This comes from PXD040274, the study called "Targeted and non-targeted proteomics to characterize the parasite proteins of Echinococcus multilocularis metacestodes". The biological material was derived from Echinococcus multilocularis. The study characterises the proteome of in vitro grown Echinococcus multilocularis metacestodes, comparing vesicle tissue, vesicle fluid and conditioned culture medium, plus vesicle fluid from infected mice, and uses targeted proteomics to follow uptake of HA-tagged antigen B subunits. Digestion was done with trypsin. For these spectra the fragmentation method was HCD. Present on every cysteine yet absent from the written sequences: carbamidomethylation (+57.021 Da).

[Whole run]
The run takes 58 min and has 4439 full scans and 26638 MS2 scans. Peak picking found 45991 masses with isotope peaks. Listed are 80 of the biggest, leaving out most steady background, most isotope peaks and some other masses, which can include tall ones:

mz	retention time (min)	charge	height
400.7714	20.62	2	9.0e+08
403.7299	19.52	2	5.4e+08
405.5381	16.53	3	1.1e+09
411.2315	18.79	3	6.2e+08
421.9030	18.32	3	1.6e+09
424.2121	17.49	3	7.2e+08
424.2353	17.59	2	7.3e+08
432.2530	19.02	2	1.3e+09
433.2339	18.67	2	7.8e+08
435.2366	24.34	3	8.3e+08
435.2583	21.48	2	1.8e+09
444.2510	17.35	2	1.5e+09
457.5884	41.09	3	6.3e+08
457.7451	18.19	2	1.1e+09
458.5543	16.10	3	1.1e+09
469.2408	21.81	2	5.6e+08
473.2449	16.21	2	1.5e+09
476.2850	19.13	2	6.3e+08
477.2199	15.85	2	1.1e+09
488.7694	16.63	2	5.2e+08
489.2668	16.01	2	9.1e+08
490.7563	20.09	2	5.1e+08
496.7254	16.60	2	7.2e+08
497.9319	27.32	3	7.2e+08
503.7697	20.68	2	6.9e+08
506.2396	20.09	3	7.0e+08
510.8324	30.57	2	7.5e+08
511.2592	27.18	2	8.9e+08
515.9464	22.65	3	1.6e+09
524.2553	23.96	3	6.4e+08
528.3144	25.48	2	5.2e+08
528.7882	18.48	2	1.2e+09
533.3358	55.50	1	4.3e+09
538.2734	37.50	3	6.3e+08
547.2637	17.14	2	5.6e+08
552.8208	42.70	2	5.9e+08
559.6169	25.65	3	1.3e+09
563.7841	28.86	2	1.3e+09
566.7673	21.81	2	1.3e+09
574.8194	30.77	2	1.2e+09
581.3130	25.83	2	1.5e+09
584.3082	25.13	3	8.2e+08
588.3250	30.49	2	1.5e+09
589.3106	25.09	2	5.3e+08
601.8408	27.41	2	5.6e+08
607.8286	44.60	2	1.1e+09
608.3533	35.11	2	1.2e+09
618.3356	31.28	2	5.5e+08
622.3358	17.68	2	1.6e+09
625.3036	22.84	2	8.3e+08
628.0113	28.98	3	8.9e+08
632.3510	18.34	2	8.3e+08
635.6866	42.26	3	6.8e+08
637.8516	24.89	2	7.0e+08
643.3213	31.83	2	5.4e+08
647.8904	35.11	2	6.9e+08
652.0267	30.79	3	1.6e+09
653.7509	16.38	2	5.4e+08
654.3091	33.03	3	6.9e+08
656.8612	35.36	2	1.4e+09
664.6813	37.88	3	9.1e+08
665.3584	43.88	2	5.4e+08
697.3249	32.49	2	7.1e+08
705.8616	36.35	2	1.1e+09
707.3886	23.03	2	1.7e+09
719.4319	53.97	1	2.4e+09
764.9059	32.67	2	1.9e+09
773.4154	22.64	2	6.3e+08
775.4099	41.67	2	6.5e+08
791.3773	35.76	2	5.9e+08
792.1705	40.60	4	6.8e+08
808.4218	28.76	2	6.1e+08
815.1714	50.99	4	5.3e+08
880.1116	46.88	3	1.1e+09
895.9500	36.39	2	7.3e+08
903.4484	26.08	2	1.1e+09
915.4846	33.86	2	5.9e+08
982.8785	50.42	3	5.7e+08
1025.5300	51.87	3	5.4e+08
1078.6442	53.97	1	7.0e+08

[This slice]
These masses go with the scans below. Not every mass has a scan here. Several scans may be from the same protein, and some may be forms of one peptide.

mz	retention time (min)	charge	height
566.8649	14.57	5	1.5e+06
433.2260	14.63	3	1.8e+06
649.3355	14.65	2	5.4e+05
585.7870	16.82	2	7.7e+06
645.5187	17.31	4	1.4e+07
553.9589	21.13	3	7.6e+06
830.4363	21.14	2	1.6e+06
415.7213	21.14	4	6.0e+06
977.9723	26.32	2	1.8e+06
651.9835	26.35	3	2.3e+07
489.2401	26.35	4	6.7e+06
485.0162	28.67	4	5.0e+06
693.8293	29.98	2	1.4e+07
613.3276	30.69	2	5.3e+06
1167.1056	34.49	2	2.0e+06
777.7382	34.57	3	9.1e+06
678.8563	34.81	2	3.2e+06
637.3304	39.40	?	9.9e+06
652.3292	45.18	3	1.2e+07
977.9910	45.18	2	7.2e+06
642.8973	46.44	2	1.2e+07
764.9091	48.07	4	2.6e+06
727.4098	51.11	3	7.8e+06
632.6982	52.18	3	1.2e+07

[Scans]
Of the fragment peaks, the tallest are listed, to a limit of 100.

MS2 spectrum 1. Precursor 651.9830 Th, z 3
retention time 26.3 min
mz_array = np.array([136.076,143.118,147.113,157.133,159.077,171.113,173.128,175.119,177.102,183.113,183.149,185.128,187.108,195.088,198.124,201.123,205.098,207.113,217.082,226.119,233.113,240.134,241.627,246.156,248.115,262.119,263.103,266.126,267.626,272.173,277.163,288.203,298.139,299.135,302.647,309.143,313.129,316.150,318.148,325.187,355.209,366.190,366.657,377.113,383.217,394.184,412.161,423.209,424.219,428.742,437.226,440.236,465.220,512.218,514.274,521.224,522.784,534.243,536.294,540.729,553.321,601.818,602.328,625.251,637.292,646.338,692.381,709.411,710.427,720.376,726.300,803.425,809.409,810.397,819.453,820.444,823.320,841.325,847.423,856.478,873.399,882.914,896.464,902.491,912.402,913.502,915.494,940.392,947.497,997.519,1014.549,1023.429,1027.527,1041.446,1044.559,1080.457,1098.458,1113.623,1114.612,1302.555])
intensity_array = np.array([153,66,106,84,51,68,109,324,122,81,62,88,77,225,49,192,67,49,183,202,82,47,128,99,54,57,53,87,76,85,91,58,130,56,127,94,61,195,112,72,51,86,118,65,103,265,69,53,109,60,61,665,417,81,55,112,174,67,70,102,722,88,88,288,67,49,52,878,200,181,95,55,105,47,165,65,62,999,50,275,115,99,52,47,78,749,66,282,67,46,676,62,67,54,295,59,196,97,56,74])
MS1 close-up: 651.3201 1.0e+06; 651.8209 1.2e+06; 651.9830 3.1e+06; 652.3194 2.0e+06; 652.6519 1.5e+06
Best hit: HGAQACTDVTGFGVLGHAR
Est. probability: 99%
Other candidates: -
Source protein: Selenide, water dikinase (EmuJ_001082900, A0A068YEX5)
Annotated peaks: 841.325 [b8]; 709.411 [y7]; 913.502 [y9]; 553.321 [y5]; 1014.549 [y10]; 440.236 [y4]; 465.220 [b5]; 175.119 [y1]; 625.251 [b6]; 940.392 [b9]; 856.478 [y8]; 394.184 [b4]; 195.088 [b2]; 1098.458 [b11]; 316.150 [internal-TDV]; 201.123 [internal-VT]; 217.082 [internal-TD]; 298.139 [internal-TDV-18]; 177.102 [internal-GF-28]; 521.224 [b10(2+)]; 173.128 [internal-VT-28]; 383.217 [y3]; 540.729 [b11-18(2+)]; 246.156 [y2]; 1113.623 [y11]; 726.300 [b7]; 277.163 [y5(2+)]; 266.126 [b3]; 366.190 [y3-17]; 233.113 [b5(2+)]; 512.218 [b10-18(2+)]; 183.113 [internal-VT-18]; 912.402 [a9]; 1302.555 [b13]; 536.294 [y5-17]; 412.161 [b8-18(2+)]; 171.113 [internal-LG]; 205.098 [internal-GF]; 143.118 [internal-LG-28]; 377.113 [internal-CTD]; 823.320 [b8-18]; 1023.429 [b10-18]; 313.129 [b6(2+)]; 437.226 [a5]; 428.742 [y8(2+)]; 1080.457 [b11-18]; 262.119 [internal-GFG]; 248.115 [b3-18]; 1041.446 [b10]; 423.209 [y4-17]; 692.381 [y7-17]; 159.077 [internal-TG]; 355.209 [y7(2+)]; 997.519 [y10-17]

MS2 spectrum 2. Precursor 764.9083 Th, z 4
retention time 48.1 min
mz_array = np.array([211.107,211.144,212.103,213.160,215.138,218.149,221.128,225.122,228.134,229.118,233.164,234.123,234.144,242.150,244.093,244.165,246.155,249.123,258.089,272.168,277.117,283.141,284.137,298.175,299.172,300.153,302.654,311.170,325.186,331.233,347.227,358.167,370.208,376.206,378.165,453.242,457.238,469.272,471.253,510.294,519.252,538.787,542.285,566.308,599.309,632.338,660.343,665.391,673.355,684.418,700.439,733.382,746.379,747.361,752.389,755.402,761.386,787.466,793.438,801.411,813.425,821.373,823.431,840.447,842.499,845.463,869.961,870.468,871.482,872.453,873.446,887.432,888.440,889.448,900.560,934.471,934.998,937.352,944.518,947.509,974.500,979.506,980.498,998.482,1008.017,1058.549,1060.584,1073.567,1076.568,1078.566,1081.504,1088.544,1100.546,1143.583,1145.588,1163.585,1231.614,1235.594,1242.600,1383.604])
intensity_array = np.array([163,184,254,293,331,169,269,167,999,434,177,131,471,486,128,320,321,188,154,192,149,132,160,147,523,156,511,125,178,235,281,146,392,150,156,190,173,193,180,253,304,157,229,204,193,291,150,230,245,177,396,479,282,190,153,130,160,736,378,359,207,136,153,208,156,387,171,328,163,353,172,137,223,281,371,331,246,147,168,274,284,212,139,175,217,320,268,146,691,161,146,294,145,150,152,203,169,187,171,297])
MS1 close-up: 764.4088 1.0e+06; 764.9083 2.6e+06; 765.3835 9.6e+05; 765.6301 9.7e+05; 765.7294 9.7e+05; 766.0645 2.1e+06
Best hit: NLAAVQTAAVTFEINRLPCLAGAYYLSK via the M+2 peak
Est. probability: 98%
Other candidates: -
Source protein: Selenide, water dikinase (EmuJ_001082900, A0A068YEX5)
Annotated peaks: 228.134 [b2]; 299.172 [b3]; 242.150 [internal-AAV]; 234.144 [y2]; 370.208 [b4]; 801.411 [y7]; 872.453 [y8]; 870.468 [y15(2+) 13C]; 1058.549 [y18(2+)]; 347.227 [y3]; 510.294 [y4]; 673.355 [y5]; 1008.017 [y17(2+)]; 840.447 [b9]; 813.425 [y14(2+)]; 469.272 [b5]; 1242.600 [y11]; 869.961 [y15(2+)]; 211.107 [b2-17]; 378.165 [internal-TFE]; 752.389 [b8-17]; 823.431 [b9-17]; 1145.588 [y10]; 1143.583 [y20(2+)]

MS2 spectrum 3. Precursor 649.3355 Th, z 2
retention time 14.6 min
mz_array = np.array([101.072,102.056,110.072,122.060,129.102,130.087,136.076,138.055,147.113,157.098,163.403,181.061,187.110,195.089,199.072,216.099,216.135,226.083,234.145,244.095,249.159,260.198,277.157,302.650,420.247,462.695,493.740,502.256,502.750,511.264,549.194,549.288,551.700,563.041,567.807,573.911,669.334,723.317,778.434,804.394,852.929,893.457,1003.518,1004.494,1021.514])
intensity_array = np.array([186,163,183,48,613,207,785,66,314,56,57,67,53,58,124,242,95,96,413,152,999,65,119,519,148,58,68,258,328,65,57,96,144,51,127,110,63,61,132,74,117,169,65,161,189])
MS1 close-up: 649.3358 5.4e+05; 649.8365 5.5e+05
Best hit: YIQDKTESVSK
Est. probability: 99%
Other candidates: -
Source protein: DNA directed RNA polymerase III subunit RPC6 (EmuJ_000214900, A0A087W1C3)
Annotated peaks: 249.159 [a2]; 136.076 [immonium Y]; 129.102 [y1-18]; 234.145 [y2]; 502.750 [y9-17(2+)]; 147.113 [y1]; 502.256 [y9-18(2+)]; 216.099 [internal-QD-28]; 130.087 [y1-17]; 1021.514 [y9]; 101.072 [immonium Q]; 893.457 [y8]; 102.056 [immonium E]; 1004.494 [y9-17]; 244.095 [internal-QD]; 420.247 [y4]; 778.434 [y7]; 567.807 [y10(2+)]; 277.157 [b2]; 549.288 [y5]; 216.135 [y2-18]; 1003.518 [y9-18]; 511.264 [y9(2+)]; 187.110 [internal-SV]

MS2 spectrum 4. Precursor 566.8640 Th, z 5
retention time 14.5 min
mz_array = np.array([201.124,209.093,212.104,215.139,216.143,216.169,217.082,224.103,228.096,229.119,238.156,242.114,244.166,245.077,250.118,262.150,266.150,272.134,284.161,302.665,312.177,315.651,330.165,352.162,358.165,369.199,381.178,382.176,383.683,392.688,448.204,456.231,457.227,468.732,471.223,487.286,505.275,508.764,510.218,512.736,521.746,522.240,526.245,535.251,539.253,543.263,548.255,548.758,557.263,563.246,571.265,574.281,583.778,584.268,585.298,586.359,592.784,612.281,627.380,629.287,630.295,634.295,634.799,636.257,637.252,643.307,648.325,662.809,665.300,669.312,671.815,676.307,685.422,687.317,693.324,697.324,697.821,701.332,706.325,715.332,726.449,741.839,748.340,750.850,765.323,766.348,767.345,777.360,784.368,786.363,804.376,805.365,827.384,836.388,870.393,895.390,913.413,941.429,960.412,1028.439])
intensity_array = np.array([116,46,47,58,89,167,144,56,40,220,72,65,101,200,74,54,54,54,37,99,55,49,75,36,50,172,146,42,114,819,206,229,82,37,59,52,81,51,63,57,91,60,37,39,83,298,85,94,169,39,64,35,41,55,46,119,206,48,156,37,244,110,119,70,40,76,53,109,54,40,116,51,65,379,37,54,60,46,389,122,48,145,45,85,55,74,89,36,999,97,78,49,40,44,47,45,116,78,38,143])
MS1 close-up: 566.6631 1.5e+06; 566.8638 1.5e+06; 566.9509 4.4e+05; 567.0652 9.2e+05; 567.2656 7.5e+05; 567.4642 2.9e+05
Best hit: unassigned

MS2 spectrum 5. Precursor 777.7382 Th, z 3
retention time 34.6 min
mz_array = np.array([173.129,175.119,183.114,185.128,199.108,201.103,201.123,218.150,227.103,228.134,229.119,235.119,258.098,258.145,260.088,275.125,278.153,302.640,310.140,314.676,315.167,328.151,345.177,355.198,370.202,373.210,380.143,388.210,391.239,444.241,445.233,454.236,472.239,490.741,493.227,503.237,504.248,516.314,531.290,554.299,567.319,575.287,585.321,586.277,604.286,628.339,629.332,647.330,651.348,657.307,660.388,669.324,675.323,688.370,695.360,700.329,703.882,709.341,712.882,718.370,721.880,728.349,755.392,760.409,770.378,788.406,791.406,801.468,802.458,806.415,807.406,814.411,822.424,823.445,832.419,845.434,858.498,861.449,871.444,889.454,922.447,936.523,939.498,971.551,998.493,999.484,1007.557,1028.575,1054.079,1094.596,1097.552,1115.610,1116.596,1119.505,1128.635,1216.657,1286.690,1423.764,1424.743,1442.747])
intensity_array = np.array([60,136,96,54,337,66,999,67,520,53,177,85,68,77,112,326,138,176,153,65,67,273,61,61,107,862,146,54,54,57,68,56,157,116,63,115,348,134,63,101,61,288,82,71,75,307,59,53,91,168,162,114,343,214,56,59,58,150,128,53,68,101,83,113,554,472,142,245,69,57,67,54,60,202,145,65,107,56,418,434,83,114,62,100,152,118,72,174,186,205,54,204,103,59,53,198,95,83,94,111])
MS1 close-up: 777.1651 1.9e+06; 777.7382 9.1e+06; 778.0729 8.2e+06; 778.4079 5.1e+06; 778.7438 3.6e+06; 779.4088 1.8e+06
Best hit: HHLDTALTPETSGGLLIAMPEK
Est. probability: 99%
Other candidates: -
Source protein: Selenide, water dikinase (EmuJ_001082900, A0A068YEX5)
Annotated peaks: 201.123 [internal-LD-28]; 373.210 [y3]; 227.103 [internal-PE]; 788.406 [b7]; 889.454 [b8]; 871.444 [b8-18]; 504.248 [y4]; 675.323 [b6]; 199.108 [internal-TP]; 275.125 [b2]; 575.287 [y5]; 328.151 [internal-TPE]; 688.370 [y6]; 1115.610 [y11]; 1216.657 [y12]; 229.119 [internal-LD]; 1028.575 [y10]; 657.307 [b6-18]; 310.140 [internal-TPE-18]; 709.341 [b14(2+)]; 712.882 [y14-18(2+)]; 503.237 [b4]; 760.409 [a7]; 1442.747 [y14]; 370.202 [b3-18]; 971.551 [y9]; 1424.743 [y14-18]; 258.145 [y2-18]; 604.286 [b5]; 586.277 [b5-18]; 445.233 [b8(2+)]; 721.880 [y14(2+)]; 315.167 [internal-SGGL]; 355.198 [y3-18]; 822.424 [b16(2+)]; 700.329 [b14-18(2+)]; 388.210 [b3]; 1097.552 [b10-18]; 185.128 [internal-AL]; 228.134 [internal-GGL]; 647.330 [a6]
Looks chimeric with: HPPCIINMSSVSAIYPRPYK [z=3] - 235.119 [b2]; 660.388 [y5]; 718.370 [b6]; 823.445 [y6]; 832.419 [b7]; 1094.596 [y9]

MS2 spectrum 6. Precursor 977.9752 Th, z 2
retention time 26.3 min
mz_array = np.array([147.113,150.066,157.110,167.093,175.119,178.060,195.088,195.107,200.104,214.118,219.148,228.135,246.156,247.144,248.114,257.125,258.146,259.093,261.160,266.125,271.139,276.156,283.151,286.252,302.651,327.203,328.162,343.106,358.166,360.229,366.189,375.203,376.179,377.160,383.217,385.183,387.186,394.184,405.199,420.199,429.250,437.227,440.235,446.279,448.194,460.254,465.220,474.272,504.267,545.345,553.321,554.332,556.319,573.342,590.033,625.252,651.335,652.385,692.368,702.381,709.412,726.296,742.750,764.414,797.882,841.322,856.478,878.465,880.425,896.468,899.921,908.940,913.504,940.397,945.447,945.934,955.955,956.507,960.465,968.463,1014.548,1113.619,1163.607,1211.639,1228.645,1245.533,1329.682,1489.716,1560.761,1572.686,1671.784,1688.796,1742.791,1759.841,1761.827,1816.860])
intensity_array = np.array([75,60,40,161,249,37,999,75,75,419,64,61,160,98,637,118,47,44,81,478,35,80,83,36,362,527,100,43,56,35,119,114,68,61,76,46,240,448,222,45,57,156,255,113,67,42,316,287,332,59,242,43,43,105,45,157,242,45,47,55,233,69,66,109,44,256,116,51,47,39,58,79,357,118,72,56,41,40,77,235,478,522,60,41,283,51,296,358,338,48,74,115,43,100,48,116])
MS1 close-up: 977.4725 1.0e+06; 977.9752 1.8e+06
Best hit: HGAQACTDVTGFGVLGHAR via the M+1 peak
Est. probability: 99%
Other candidates: -
Source protein: Selenide, water dikinase (EmuJ_001082900, A0A068YEX5)
Annotated peaks: 195.088 [b2]; 248.114 [b3-18]; 327.203 [internal-GVLG]; 1113.619 [y11]; 266.125 [b3]; 1014.548 [y10]; 394.184 [b4]; 1489.716 [y14]; 913.504 [y9]; 1560.761 [y15]; 465.220 [b5]; 1329.682 [y13]; 1228.645 [y12]; 841.322 [b8]; 440.235 [y4]; 175.119 [y1]; 553.321 [y5]; 968.463 [p-18(2+)]; 709.412 [y7]; 167.093 [a2]; 246.156 [y2]; 625.252 [b6]; 437.227 [a5]; 366.189 [y3-17]; 257.125 [internal-GAQ]; 940.397 [b9]; 856.478 [y8]; 1816.860 [y18]; 328.162 [internal-GAQA]; 1759.841 [y17]; 908.940 [y18(2+)]; 383.217 [y3]; 200.104 [internal-AQ]; 1671.784 [y16-17]; 726.296 [b7]; 448.194 [b5-17]; 377.160 [b4-17]; 1245.533 [b12]; 1761.827 [b18-18]; 258.146 [internal-VTG]; 880.425 [y17(2+)]; 652.385 [y6]; 157.110 [y1-18]; 896.468 [y9-17]; 271.139 [internal-AQA]

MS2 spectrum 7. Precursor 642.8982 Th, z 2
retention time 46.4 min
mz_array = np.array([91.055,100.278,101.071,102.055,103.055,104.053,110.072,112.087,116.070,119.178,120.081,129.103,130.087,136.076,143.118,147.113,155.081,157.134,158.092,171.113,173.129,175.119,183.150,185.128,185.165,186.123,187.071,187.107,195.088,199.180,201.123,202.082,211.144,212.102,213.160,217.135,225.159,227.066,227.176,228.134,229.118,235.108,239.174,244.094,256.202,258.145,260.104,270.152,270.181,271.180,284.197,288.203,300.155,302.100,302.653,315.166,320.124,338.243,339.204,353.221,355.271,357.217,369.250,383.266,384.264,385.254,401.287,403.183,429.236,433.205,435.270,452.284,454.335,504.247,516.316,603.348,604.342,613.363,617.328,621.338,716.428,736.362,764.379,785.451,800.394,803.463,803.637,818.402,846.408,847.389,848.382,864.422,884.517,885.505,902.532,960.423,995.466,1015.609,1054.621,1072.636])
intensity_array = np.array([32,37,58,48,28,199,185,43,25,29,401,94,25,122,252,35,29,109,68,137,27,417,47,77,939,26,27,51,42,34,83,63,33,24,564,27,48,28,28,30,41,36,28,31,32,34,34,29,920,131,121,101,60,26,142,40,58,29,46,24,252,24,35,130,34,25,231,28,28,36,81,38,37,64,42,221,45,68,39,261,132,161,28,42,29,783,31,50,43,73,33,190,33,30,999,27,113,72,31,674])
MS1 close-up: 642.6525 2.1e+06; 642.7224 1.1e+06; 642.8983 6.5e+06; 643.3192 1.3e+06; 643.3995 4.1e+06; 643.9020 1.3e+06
Best hit: no peptide assigned

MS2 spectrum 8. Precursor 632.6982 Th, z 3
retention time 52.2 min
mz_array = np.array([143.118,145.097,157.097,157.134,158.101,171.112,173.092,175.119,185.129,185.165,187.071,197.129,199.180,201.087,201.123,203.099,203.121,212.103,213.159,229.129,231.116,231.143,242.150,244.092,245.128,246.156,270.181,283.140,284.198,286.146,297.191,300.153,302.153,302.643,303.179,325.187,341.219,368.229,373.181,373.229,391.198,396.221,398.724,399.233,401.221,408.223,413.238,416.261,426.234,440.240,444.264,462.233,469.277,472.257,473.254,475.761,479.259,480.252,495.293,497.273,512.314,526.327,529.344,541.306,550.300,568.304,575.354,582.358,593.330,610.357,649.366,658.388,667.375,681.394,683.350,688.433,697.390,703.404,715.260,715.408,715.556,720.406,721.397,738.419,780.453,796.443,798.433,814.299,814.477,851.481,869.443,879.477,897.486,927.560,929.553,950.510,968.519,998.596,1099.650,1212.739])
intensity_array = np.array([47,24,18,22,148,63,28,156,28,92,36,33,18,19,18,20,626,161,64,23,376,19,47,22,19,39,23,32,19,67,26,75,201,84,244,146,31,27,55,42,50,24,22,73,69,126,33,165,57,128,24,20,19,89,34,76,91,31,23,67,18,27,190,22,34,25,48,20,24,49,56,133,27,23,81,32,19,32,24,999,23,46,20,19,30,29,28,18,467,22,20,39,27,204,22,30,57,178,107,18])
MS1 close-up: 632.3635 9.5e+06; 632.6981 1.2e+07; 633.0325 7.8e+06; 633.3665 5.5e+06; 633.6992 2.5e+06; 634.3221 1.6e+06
Best hit: no reliable match

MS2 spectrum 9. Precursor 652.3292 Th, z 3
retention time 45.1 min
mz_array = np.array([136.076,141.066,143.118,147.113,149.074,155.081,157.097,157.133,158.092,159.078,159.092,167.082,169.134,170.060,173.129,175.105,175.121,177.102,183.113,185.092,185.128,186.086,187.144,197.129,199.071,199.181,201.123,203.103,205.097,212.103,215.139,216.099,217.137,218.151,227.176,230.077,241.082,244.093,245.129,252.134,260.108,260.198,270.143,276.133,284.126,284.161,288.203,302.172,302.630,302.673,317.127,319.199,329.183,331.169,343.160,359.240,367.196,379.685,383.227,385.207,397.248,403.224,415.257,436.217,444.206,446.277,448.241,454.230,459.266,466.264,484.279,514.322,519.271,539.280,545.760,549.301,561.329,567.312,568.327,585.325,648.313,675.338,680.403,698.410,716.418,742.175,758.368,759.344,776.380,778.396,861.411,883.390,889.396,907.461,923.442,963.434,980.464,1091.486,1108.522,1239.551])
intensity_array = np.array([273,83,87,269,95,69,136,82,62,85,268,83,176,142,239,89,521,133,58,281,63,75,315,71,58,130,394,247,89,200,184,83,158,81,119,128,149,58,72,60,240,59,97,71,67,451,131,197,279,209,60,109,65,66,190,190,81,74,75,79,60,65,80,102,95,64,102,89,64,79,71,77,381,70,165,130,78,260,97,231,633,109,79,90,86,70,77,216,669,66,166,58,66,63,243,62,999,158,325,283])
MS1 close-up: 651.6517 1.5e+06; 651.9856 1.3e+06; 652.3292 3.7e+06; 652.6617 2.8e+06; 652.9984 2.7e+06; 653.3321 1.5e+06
Best hit: TTVTSLIMQGFQECALR
Est. probability: 99%
Other candidates: -
Source protein: Selenide, water dikinase (EmuJ_001082900, A0A068YEX5)
Annotated peaks: 980.464 [y8]; 776.380 [y6]; 648.313 [y5]; 175.121 [y1]; 284.161 [b3-18]; 201.123 [internal-TV]; 519.271 [y4]; 1108.522 [y9]; 1239.551 [y10]; 185.092 [b2-18]; 203.103 [b2]; 923.442 [y7]; 260.108 [internal-MQ]; 173.129 [internal-TV-28]; 585.325 [b6-18]; 759.344 [y6-17]; 302.172 [b3]; 359.240 [y3]; 545.760 [y9-18(2+)]; 1091.486 [y9-17]; 177.102 [internal-GF-28]; 288.203 [y2]; 199.181 [internal-LI-28]; 227.176 [internal-LI]; 698.410 [b7-18]; 205.097 [internal-GF]; 175.105 [a2]; 716.418 [b7]; 157.133 [internal-AL-28]; 415.257 [internal-TSLI]; 385.207 [b4-18]; 758.368 [y6-18]; 186.086 [internal-QG]; 379.685 [y6-18(2+)]; 276.133 [internal-FQ]; 403.224 [b4]; 185.128 [internal-AL]; 158.092 [y1-17]; 963.434 [y8-17]; 317.127 [internal-MQG]; 183.113 [internal-TV-18]

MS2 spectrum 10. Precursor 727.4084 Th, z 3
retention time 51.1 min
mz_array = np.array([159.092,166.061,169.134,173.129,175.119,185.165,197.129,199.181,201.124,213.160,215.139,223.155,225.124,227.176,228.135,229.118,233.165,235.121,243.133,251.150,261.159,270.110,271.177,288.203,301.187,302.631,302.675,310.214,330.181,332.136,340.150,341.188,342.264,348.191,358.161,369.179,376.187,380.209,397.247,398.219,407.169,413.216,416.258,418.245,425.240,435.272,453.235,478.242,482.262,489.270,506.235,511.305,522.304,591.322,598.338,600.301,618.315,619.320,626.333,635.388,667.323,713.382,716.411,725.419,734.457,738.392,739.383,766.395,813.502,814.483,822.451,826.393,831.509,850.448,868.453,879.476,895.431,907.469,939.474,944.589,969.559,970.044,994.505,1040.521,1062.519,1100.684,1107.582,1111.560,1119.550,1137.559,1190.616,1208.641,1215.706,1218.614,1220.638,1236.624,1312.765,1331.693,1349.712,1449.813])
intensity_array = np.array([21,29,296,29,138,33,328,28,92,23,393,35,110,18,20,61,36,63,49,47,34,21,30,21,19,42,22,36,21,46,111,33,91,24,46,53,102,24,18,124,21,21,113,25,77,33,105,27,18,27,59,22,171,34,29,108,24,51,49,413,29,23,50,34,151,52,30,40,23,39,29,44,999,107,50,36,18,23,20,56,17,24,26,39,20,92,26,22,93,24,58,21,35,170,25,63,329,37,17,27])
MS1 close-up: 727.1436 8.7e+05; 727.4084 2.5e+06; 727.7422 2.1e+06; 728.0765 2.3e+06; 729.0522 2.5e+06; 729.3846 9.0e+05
Best hit: ELDIFIHPDGVIPVLSFLR
Est. probability: 99%
Other candidates: -
Source protein: NADH dehydrogenase [ubiquinone] iron-sulfur protein 3, mitochondrial (A0A068Y7E1)
Annotated peaks: 831.509 [y7]; 635.388 [y5]; 215.139 [a2]; 1312.765 [y12]; 197.129 [internal-PV]; 169.134 [internal-PV-28]; 522.304 [y4]; 1218.614 [b11-18]; 734.457 [y6]; 175.119 [y1]; 398.219 [internal-FIH]; 416.258 [y7(2+)]; 340.150 [b3-18]; 225.124 [b2-18]; 600.301 [b5-18]; 850.448 [b7-18]; 453.235 [b4-18]; 376.187 [internal-DIF]; 1119.550 [b10-18]; 201.124 [internal-LS]; 1100.684 [y10]; 1236.624 [b11]; 235.121 [internal-HP]; 229.118 [internal-LD]; 944.589 [y8]; 369.179 [internal-PDGV]; 716.411 [y13-18(2+)]; 868.453 [b7]; 243.133 [b2]; 251.150 [internal-IH]; 358.161 [b3]; 814.483 [y7-17]; 1331.693 [b12-18]; 233.165 [internal-IF-28]; 310.214 [internal-VIP]; 1215.706 [y11]; 223.155 [internal-IH-28]; 261.159 [internal-IF]; 725.419 [y13(2+)]; 185.165 [internal-VI-28]; 435.272 [y3]; 271.177 [y2-17]; 173.129 [internal-LS-28]; 1449.813 [y13]; 489.270 [internal-LDIF]; 418.245 [y3-17]; 1137.559 [b10]; 348.191 [internal-LSF]; 618.315 [b5]; 213.160 [internal-VI]; 713.382 [b6-18]; 813.502 [y7-18]; 511.305 [internal-IFIH]; 288.203 [y2]; 330.181 [internal-LSF-18]; 270.110 [internal-PDG]; 407.169 [internal-HPDG]; 1062.519 [b9-18]; 482.262 [internal-PDGVI]; 397.247 [internal-PVLS]; 1349.712 [b12]

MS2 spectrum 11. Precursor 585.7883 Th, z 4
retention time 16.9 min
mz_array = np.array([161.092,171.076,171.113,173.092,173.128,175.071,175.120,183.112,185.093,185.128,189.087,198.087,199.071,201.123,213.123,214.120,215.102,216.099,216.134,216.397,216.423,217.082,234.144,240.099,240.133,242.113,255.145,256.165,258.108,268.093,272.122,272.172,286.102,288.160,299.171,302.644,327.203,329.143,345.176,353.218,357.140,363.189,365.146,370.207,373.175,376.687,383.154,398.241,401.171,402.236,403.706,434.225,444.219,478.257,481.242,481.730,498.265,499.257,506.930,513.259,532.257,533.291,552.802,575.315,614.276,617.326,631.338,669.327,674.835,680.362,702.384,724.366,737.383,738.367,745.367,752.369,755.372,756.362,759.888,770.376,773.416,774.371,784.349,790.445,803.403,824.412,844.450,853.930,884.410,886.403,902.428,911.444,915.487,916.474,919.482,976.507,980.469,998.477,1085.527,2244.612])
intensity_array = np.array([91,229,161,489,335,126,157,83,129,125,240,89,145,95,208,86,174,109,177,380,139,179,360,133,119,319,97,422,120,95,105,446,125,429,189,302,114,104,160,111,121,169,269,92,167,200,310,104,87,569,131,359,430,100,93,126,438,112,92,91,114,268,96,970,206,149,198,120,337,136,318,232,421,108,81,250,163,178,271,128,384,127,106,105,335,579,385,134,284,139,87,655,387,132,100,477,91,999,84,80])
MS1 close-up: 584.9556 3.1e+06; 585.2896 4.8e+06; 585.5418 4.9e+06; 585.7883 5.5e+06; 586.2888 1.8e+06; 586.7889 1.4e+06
Best hit: QSTTVDTSAVDEKGESKPTTTR via the M+2 peak
Est. probability: 85%
Other candidates: -
Source protein: DNA directed RNA polymerase III subunit RPC6 (EmuJ_000214900, A0A087W1C3)
Annotated peaks: 575.315 [y5]; 911.444 [y17(2+)]; 976.507 [y9]; 288.160 [y5(2+)]; 773.416 [y7-17]; 674.835 [y12(2+)]; 803.403 [y15(2+)]; 759.888 [y14(2+)]; 724.366 [y13(2+)]; 614.276 [b6-18]; 345.176 [internal-ESK]; 175.120 [y1]; 617.326 [y11(2+)]; 199.071 [b2-17]; 853.930 [y16(2+)]; 327.203 [internal-KPT]; 499.257 [b5-18]; 216.099 [b2]; 790.445 [y7]; 478.257 [y4]; 919.482 [y8]; 552.802 [y10(2+)]; 506.930 [y14(3+)]; 198.087 [b2-18]; 401.171 [b4-17]; 902.428 [y17-18(2+)]

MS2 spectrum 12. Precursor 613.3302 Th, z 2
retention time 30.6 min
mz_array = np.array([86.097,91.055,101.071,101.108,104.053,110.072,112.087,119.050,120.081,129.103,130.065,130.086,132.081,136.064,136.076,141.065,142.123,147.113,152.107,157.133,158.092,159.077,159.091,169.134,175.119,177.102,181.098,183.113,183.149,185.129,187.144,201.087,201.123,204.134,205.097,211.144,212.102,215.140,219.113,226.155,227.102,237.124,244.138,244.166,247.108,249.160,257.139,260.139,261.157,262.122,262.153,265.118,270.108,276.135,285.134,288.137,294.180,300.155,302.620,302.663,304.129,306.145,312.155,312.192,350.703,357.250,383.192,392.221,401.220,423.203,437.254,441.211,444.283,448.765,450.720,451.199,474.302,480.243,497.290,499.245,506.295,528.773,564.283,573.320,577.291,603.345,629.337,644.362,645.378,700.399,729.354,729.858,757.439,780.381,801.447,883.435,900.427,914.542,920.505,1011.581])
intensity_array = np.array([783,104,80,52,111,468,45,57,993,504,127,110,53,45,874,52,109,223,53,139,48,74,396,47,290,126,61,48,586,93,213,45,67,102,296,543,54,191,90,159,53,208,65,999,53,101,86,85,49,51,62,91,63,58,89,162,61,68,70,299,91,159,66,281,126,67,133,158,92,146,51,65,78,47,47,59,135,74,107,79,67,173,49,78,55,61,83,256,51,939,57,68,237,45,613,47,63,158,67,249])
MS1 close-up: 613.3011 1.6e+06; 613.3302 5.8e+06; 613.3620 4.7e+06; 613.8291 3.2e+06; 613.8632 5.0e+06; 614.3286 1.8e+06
Best hit: FGTYIAESIPK
Est. probability: 99%
Other candidates: -
Source protein: NADH dehydrogenase [ubiquinone] iron-sulfur protein 3, mitochondrial (A0A068Y7E1)
Annotated peaks: 244.166 [y2]; 120.081 [immonium F]; 136.076 [immonium Y]; 86.097 [immonium L/I]; 129.103 [y1-18]; 205.097 [b2]; 644.362 [y6]; 757.439 [y7]; 147.113 [y1]; 288.137 [b3-18]; 306.145 [b3]; 226.155 [y2-18]; 177.102 [a2]; 130.086 [y1-17]; 444.283 [y4]; 573.320 [y5]; 357.250 [y3]; 920.505 [y8]; 451.199 [b4-18]; 101.108 [immonium K]; 564.283 [b5-18]
Looks chimeric with: LTPLTPEVISR [z=2] - 175.119 [y1]; 215.140 [b2]; 262.153 [y2]; 312.192 [b3]; 474.302 [y4]; 603.345 [y5]; 700.399 [y6]; 801.447 [y7]; 1011.581 [y9]

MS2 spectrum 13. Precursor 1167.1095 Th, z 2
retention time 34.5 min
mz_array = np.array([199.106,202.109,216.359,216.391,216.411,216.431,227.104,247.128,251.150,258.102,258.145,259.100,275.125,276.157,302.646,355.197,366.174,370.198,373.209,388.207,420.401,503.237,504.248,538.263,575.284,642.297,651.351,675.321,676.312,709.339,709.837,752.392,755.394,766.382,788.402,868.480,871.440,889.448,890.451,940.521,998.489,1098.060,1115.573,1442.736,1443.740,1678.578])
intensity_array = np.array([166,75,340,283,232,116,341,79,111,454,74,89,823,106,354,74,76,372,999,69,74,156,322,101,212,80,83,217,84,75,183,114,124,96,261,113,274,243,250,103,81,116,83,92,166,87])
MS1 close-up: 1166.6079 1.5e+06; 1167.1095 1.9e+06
Best hit: HHLDTALTPETSGGLLIAMPEK via the M+2 peak
Est. probability: 99%
Other candidates: -
Source protein: Selenide, water dikinase (EmuJ_001082900, A0A068YEX5)
Annotated peaks: 373.209 [y3]; 275.125 [b2]; 370.198 [b3-18]; 227.104 [internal-PE]; 504.248 [y4]; 871.440 [b8-18]; 788.402 [b7]; 890.451 [b8 13C]; 889.448 [b8]; 675.321 [b6]; 575.284 [y5]; 709.837 [b14(2+) 13C]; 199.106 [internal-TP]; 1443.740 [y14 13C]; 503.237 [b4]; 251.150 [internal-HL]; 276.157 [y2]; 1442.736 [y14]; 247.128 [a2]; 366.174 [internal-HLD]; 709.339 [b14(2+)]; 355.197 [y3-18]; 258.145 [y2-18]; 388.207 [b3]

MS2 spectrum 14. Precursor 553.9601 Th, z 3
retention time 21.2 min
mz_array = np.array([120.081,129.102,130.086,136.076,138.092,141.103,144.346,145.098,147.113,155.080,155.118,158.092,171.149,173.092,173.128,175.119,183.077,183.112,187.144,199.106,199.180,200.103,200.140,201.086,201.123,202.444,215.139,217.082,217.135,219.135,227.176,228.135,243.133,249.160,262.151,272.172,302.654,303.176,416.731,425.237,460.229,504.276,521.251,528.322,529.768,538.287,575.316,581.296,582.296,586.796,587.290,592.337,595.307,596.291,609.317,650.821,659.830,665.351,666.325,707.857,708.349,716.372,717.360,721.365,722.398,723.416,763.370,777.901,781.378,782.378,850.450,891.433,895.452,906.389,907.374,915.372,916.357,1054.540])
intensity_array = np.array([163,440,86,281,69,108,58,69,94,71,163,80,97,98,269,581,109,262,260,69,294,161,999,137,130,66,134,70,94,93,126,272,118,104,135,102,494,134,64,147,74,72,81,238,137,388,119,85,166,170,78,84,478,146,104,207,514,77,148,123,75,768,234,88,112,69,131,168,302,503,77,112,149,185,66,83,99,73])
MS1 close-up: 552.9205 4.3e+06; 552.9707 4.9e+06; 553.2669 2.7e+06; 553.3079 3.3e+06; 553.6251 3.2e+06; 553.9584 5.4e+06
Best hit: NLIENPEKENFRR via the M+1 peak
Est. probability: 90%
Other candidates: -
Annotated peaks: 200.140 [a2]; 716.372 [y11(2+)]; 175.119 [y1]; 659.830 [y10(2+)]; 595.307 [y9(2+)]; 538.287 [y8(2+)]; 228.135 [b2]; 650.821 [y10-18(2+)]; 586.796 [y9-17(2+)]; 120.081 [immonium F]; 425.237 [y6(2+)]; 529.768 [y8-17(2+)]; 707.857 [y11-17(2+)]; 592.337 [y4]; 158.092 [y1-17]

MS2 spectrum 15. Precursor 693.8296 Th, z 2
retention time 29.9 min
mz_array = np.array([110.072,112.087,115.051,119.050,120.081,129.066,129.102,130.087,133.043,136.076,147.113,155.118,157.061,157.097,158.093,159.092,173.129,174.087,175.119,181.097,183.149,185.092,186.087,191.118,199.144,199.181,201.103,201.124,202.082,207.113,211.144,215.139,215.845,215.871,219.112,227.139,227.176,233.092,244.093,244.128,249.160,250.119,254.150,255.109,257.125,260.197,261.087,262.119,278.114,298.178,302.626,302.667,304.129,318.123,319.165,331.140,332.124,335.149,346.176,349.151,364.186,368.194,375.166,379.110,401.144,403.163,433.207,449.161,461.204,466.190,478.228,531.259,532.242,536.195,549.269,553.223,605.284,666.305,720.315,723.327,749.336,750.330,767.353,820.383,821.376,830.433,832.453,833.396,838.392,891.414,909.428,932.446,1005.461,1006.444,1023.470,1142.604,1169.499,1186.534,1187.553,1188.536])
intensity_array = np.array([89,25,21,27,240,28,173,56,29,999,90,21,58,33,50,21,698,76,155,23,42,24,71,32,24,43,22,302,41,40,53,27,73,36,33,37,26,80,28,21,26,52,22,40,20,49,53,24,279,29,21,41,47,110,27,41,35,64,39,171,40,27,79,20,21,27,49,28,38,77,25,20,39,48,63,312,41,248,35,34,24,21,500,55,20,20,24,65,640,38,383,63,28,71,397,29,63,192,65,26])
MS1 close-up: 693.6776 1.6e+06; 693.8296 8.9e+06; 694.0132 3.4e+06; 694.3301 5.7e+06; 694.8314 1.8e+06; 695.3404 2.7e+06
Best hit: SLYNAATLSMCR
Est. probability: 99%
Other candidates: -
Source protein: Selenide, water dikinase (EmuJ_001082900, A0A068YEX5)
Annotated peaks: 136.076 [immonium Y]; 173.129 [a2]; 838.392 [y7]; 767.353 [y6]; 1023.470 [y9]; 909.428 [y8]; 553.223 [y4]; 201.124 [b2]; 278.114 [internal-YN]; 666.305 [y5]; 1186.534 [y10]; 349.151 [internal-YNA]; 175.119 [y1]; 318.123 [y2-17]; 466.190 [y3]; 186.087 [internal-NA]; 1006.444 [y9-17]; 335.149 [y2]; 1169.499 [y10-17]; 549.269 [b5]; 820.383 [y7-18]; 250.119 [internal-YN-28]; 158.093 [y1-17]; 536.195 [y4-17]; 364.186 [b3]; 532.242 [b5-17]; 346.176 [b3-18]; 891.414 [y8-18]; 461.204 [b4-17]; 133.043 [immonium C(cam)]; 449.161 [y3-17]; 1005.461 [y9-18]; 215.139 [internal-TL]; 478.228 [b4]; 112.087 [immonium R-17]; 749.336 [y6-18]; 750.330 [y6-17]; 257.125 [internal-NAA]; 531.259 [b5-18]; 379.110 [internal-SMC]
Looks chimeric with: GVSPLVIDNANMR [z=2] - 157.097 [b2]; 244.128 [b3]; 605.284 [y5]; 833.396 [y7]; 1142.604 [y10]

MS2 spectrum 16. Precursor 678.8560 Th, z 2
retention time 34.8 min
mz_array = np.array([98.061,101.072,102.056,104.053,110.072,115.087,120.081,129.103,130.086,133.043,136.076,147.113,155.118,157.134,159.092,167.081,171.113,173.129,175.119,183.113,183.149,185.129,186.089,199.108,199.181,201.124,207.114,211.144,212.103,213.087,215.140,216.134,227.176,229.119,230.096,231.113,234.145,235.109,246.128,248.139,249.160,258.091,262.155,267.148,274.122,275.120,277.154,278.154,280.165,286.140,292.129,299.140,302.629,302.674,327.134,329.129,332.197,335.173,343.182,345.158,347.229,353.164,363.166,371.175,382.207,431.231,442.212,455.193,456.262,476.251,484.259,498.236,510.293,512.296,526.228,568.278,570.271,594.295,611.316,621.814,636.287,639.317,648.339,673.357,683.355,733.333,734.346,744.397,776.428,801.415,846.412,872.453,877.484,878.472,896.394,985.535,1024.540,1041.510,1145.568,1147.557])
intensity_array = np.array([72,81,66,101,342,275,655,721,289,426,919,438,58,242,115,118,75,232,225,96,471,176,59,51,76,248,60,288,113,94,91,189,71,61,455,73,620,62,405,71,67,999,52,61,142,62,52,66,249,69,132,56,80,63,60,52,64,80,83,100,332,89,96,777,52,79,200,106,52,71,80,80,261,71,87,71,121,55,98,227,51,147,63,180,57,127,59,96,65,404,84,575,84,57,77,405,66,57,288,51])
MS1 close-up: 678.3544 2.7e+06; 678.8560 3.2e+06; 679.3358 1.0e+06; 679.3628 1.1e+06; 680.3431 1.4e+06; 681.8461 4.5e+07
Best hit: LPCLAGAYYLSK via the M+1 peak
Est. probability: 99%
Other candidates: -
Source protein: Selenide, water dikinase (EmuJ_001082900, A0A068YEX5)
Annotated peaks: 258.091 [internal-PC]; 136.076 [immonium Y]; 371.175 [b3]; 129.103 [y1-18]; 234.145 [y2]; 872.453 [y8]; 183.149 [a2]; 230.096 [internal-PC-28]; 147.113 [y1]; 133.043 [immonium C(cam)]; 246.128 [internal-CL-28]; 985.535 [y9]; 801.415 [y7]; 347.229 [y3]; 130.086 [y1-17]; 211.144 [b2]; 1145.568 [y10]; 510.293 [y4]; 201.124 [internal-LS]; 157.134 [internal-LA-28]; 173.129 [internal-LS-28]; 621.814 [y11(2+)]; 442.212 [internal-PCLA]; 216.134 [y2-18]; 673.357 [y5]; 185.129 [internal-LA]; 274.122 [internal-CL]; 292.129 [internal-GAY]; 570.271 [internal-PCLAGA]; 455.193 [internal-GAYY]; 345.158 [internal-CLA]; 183.113 [internal-LS-18]; 744.397 [y6]; 363.166 [internal-AGAY]; 353.164 [b3-18]; 846.412 [b8]; 343.182 [a3]; 484.259 [b4]; 249.160 [internal-YL-28]; 235.109 [internal-AY]; 207.114 [internal-AY-28]; 327.134 [internal-YY]; 683.355 [b7]; 299.140 [internal-YY-28]; 456.262 [a4]; 277.154 [internal-YL]

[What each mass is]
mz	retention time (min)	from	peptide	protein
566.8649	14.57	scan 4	unknown	-
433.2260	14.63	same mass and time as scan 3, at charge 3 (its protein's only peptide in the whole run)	YIQDKTESVSK	DNA directed RNA polymerase III subunit RPC6 (A0A087W1C3) (rests on one peptide)
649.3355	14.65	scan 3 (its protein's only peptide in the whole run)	YIQDKTESVSK	DNA directed RNA polymerase III subunit RPC6 (A0A087W1C3) (rests on one peptide)
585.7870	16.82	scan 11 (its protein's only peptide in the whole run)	QSTTVDTSAVDEKGESKPTTTR via the M+2 peak	DNA directed RNA polymerase III subunit RPC6 (A0A087W1C3) (rests on one peptide)
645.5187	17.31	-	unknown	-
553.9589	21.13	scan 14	NLIENPEKENFRR via the M+1 peak	-
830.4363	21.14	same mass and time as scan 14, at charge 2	NLIENPEKENFRR via the M+1 peak	-
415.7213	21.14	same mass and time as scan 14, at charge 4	NLIENPEKENFRR via the M+1 peak	-
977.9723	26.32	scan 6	HGAQACTDVTGFGVLGHAR via the M+1 peak	Selenide, water dikinase (A0A068YEX5)
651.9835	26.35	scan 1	HGAQACTDVTGFGVLGHAR	Selenide, water dikinase (A0A068YEX5)
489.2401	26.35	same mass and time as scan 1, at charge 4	HGAQACTDVTGFGVLGHAR	Selenide, water dikinase (A0A068YEX5)
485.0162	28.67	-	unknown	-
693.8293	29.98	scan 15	SLYNAATLSMCR	Selenide, water dikinase (A0A068YEX5)
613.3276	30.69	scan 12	FGTYIAESIPK	NADH dehydrogenase [ubiquinone] iron-sulfur protein 3, mitochondrial (A0A068Y7E1)
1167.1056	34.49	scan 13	HHLDTALTPETSGGLLIAMPEK via the M+2 peak	Selenide, water dikinase (A0A068YEX5)
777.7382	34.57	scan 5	HHLDTALTPETSGGLLIAMPEK	Selenide, water dikinase (A0A068YEX5)
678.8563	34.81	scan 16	LPCLAGAYYLSK via the M+1 peak	Selenide, water dikinase (A0A068YEX5)
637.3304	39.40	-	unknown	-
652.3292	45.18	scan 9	TTVTSLIMQGFQECALR	Selenide, water dikinase (A0A068YEX5)
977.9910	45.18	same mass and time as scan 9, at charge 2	TTVTSLIMQGFQECALR	Selenide, water dikinase (A0A068YEX5)
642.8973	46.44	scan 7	unknown	-
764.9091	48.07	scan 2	NLAAVQTAAVTFEINRLPCLAGAYYLSK via the M+2 peak	Selenide, water dikinase (A0A068YEX5)
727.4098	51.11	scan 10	ELDIFIHPDGVIPVLSFLR	NADH dehydrogenase [ubiquinone] iron-sulfur protein 3, mitochondrial (A0A068Y7E1)
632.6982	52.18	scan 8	unknown	-

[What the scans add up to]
- Scans 1, 2, 5, 6, 9, 13, 15 and 16: 6 peptides of Selenide, water dikinase (EmuJ_001082900, A0A068YEX5). These scans cover residues 102-118, 201-212, 224-270 and 276-297 of its 351 residues.
- Scans 3 and 11: 2 peptides of DNA directed RNA polymerase III subunit RPC6 (EmuJ_000214900, A0A087W1C3). These scans cover residues 185-195 and 249-270 of its 332 residues.
- Scans 10 and 12: 2 peptides of NADH dehydrogenase [ubiquinone] iron-sulfur protein 3, mitochondrial (A0A068Y7E1). These scans cover residues 50-60 and 72-90 of its 259 residues.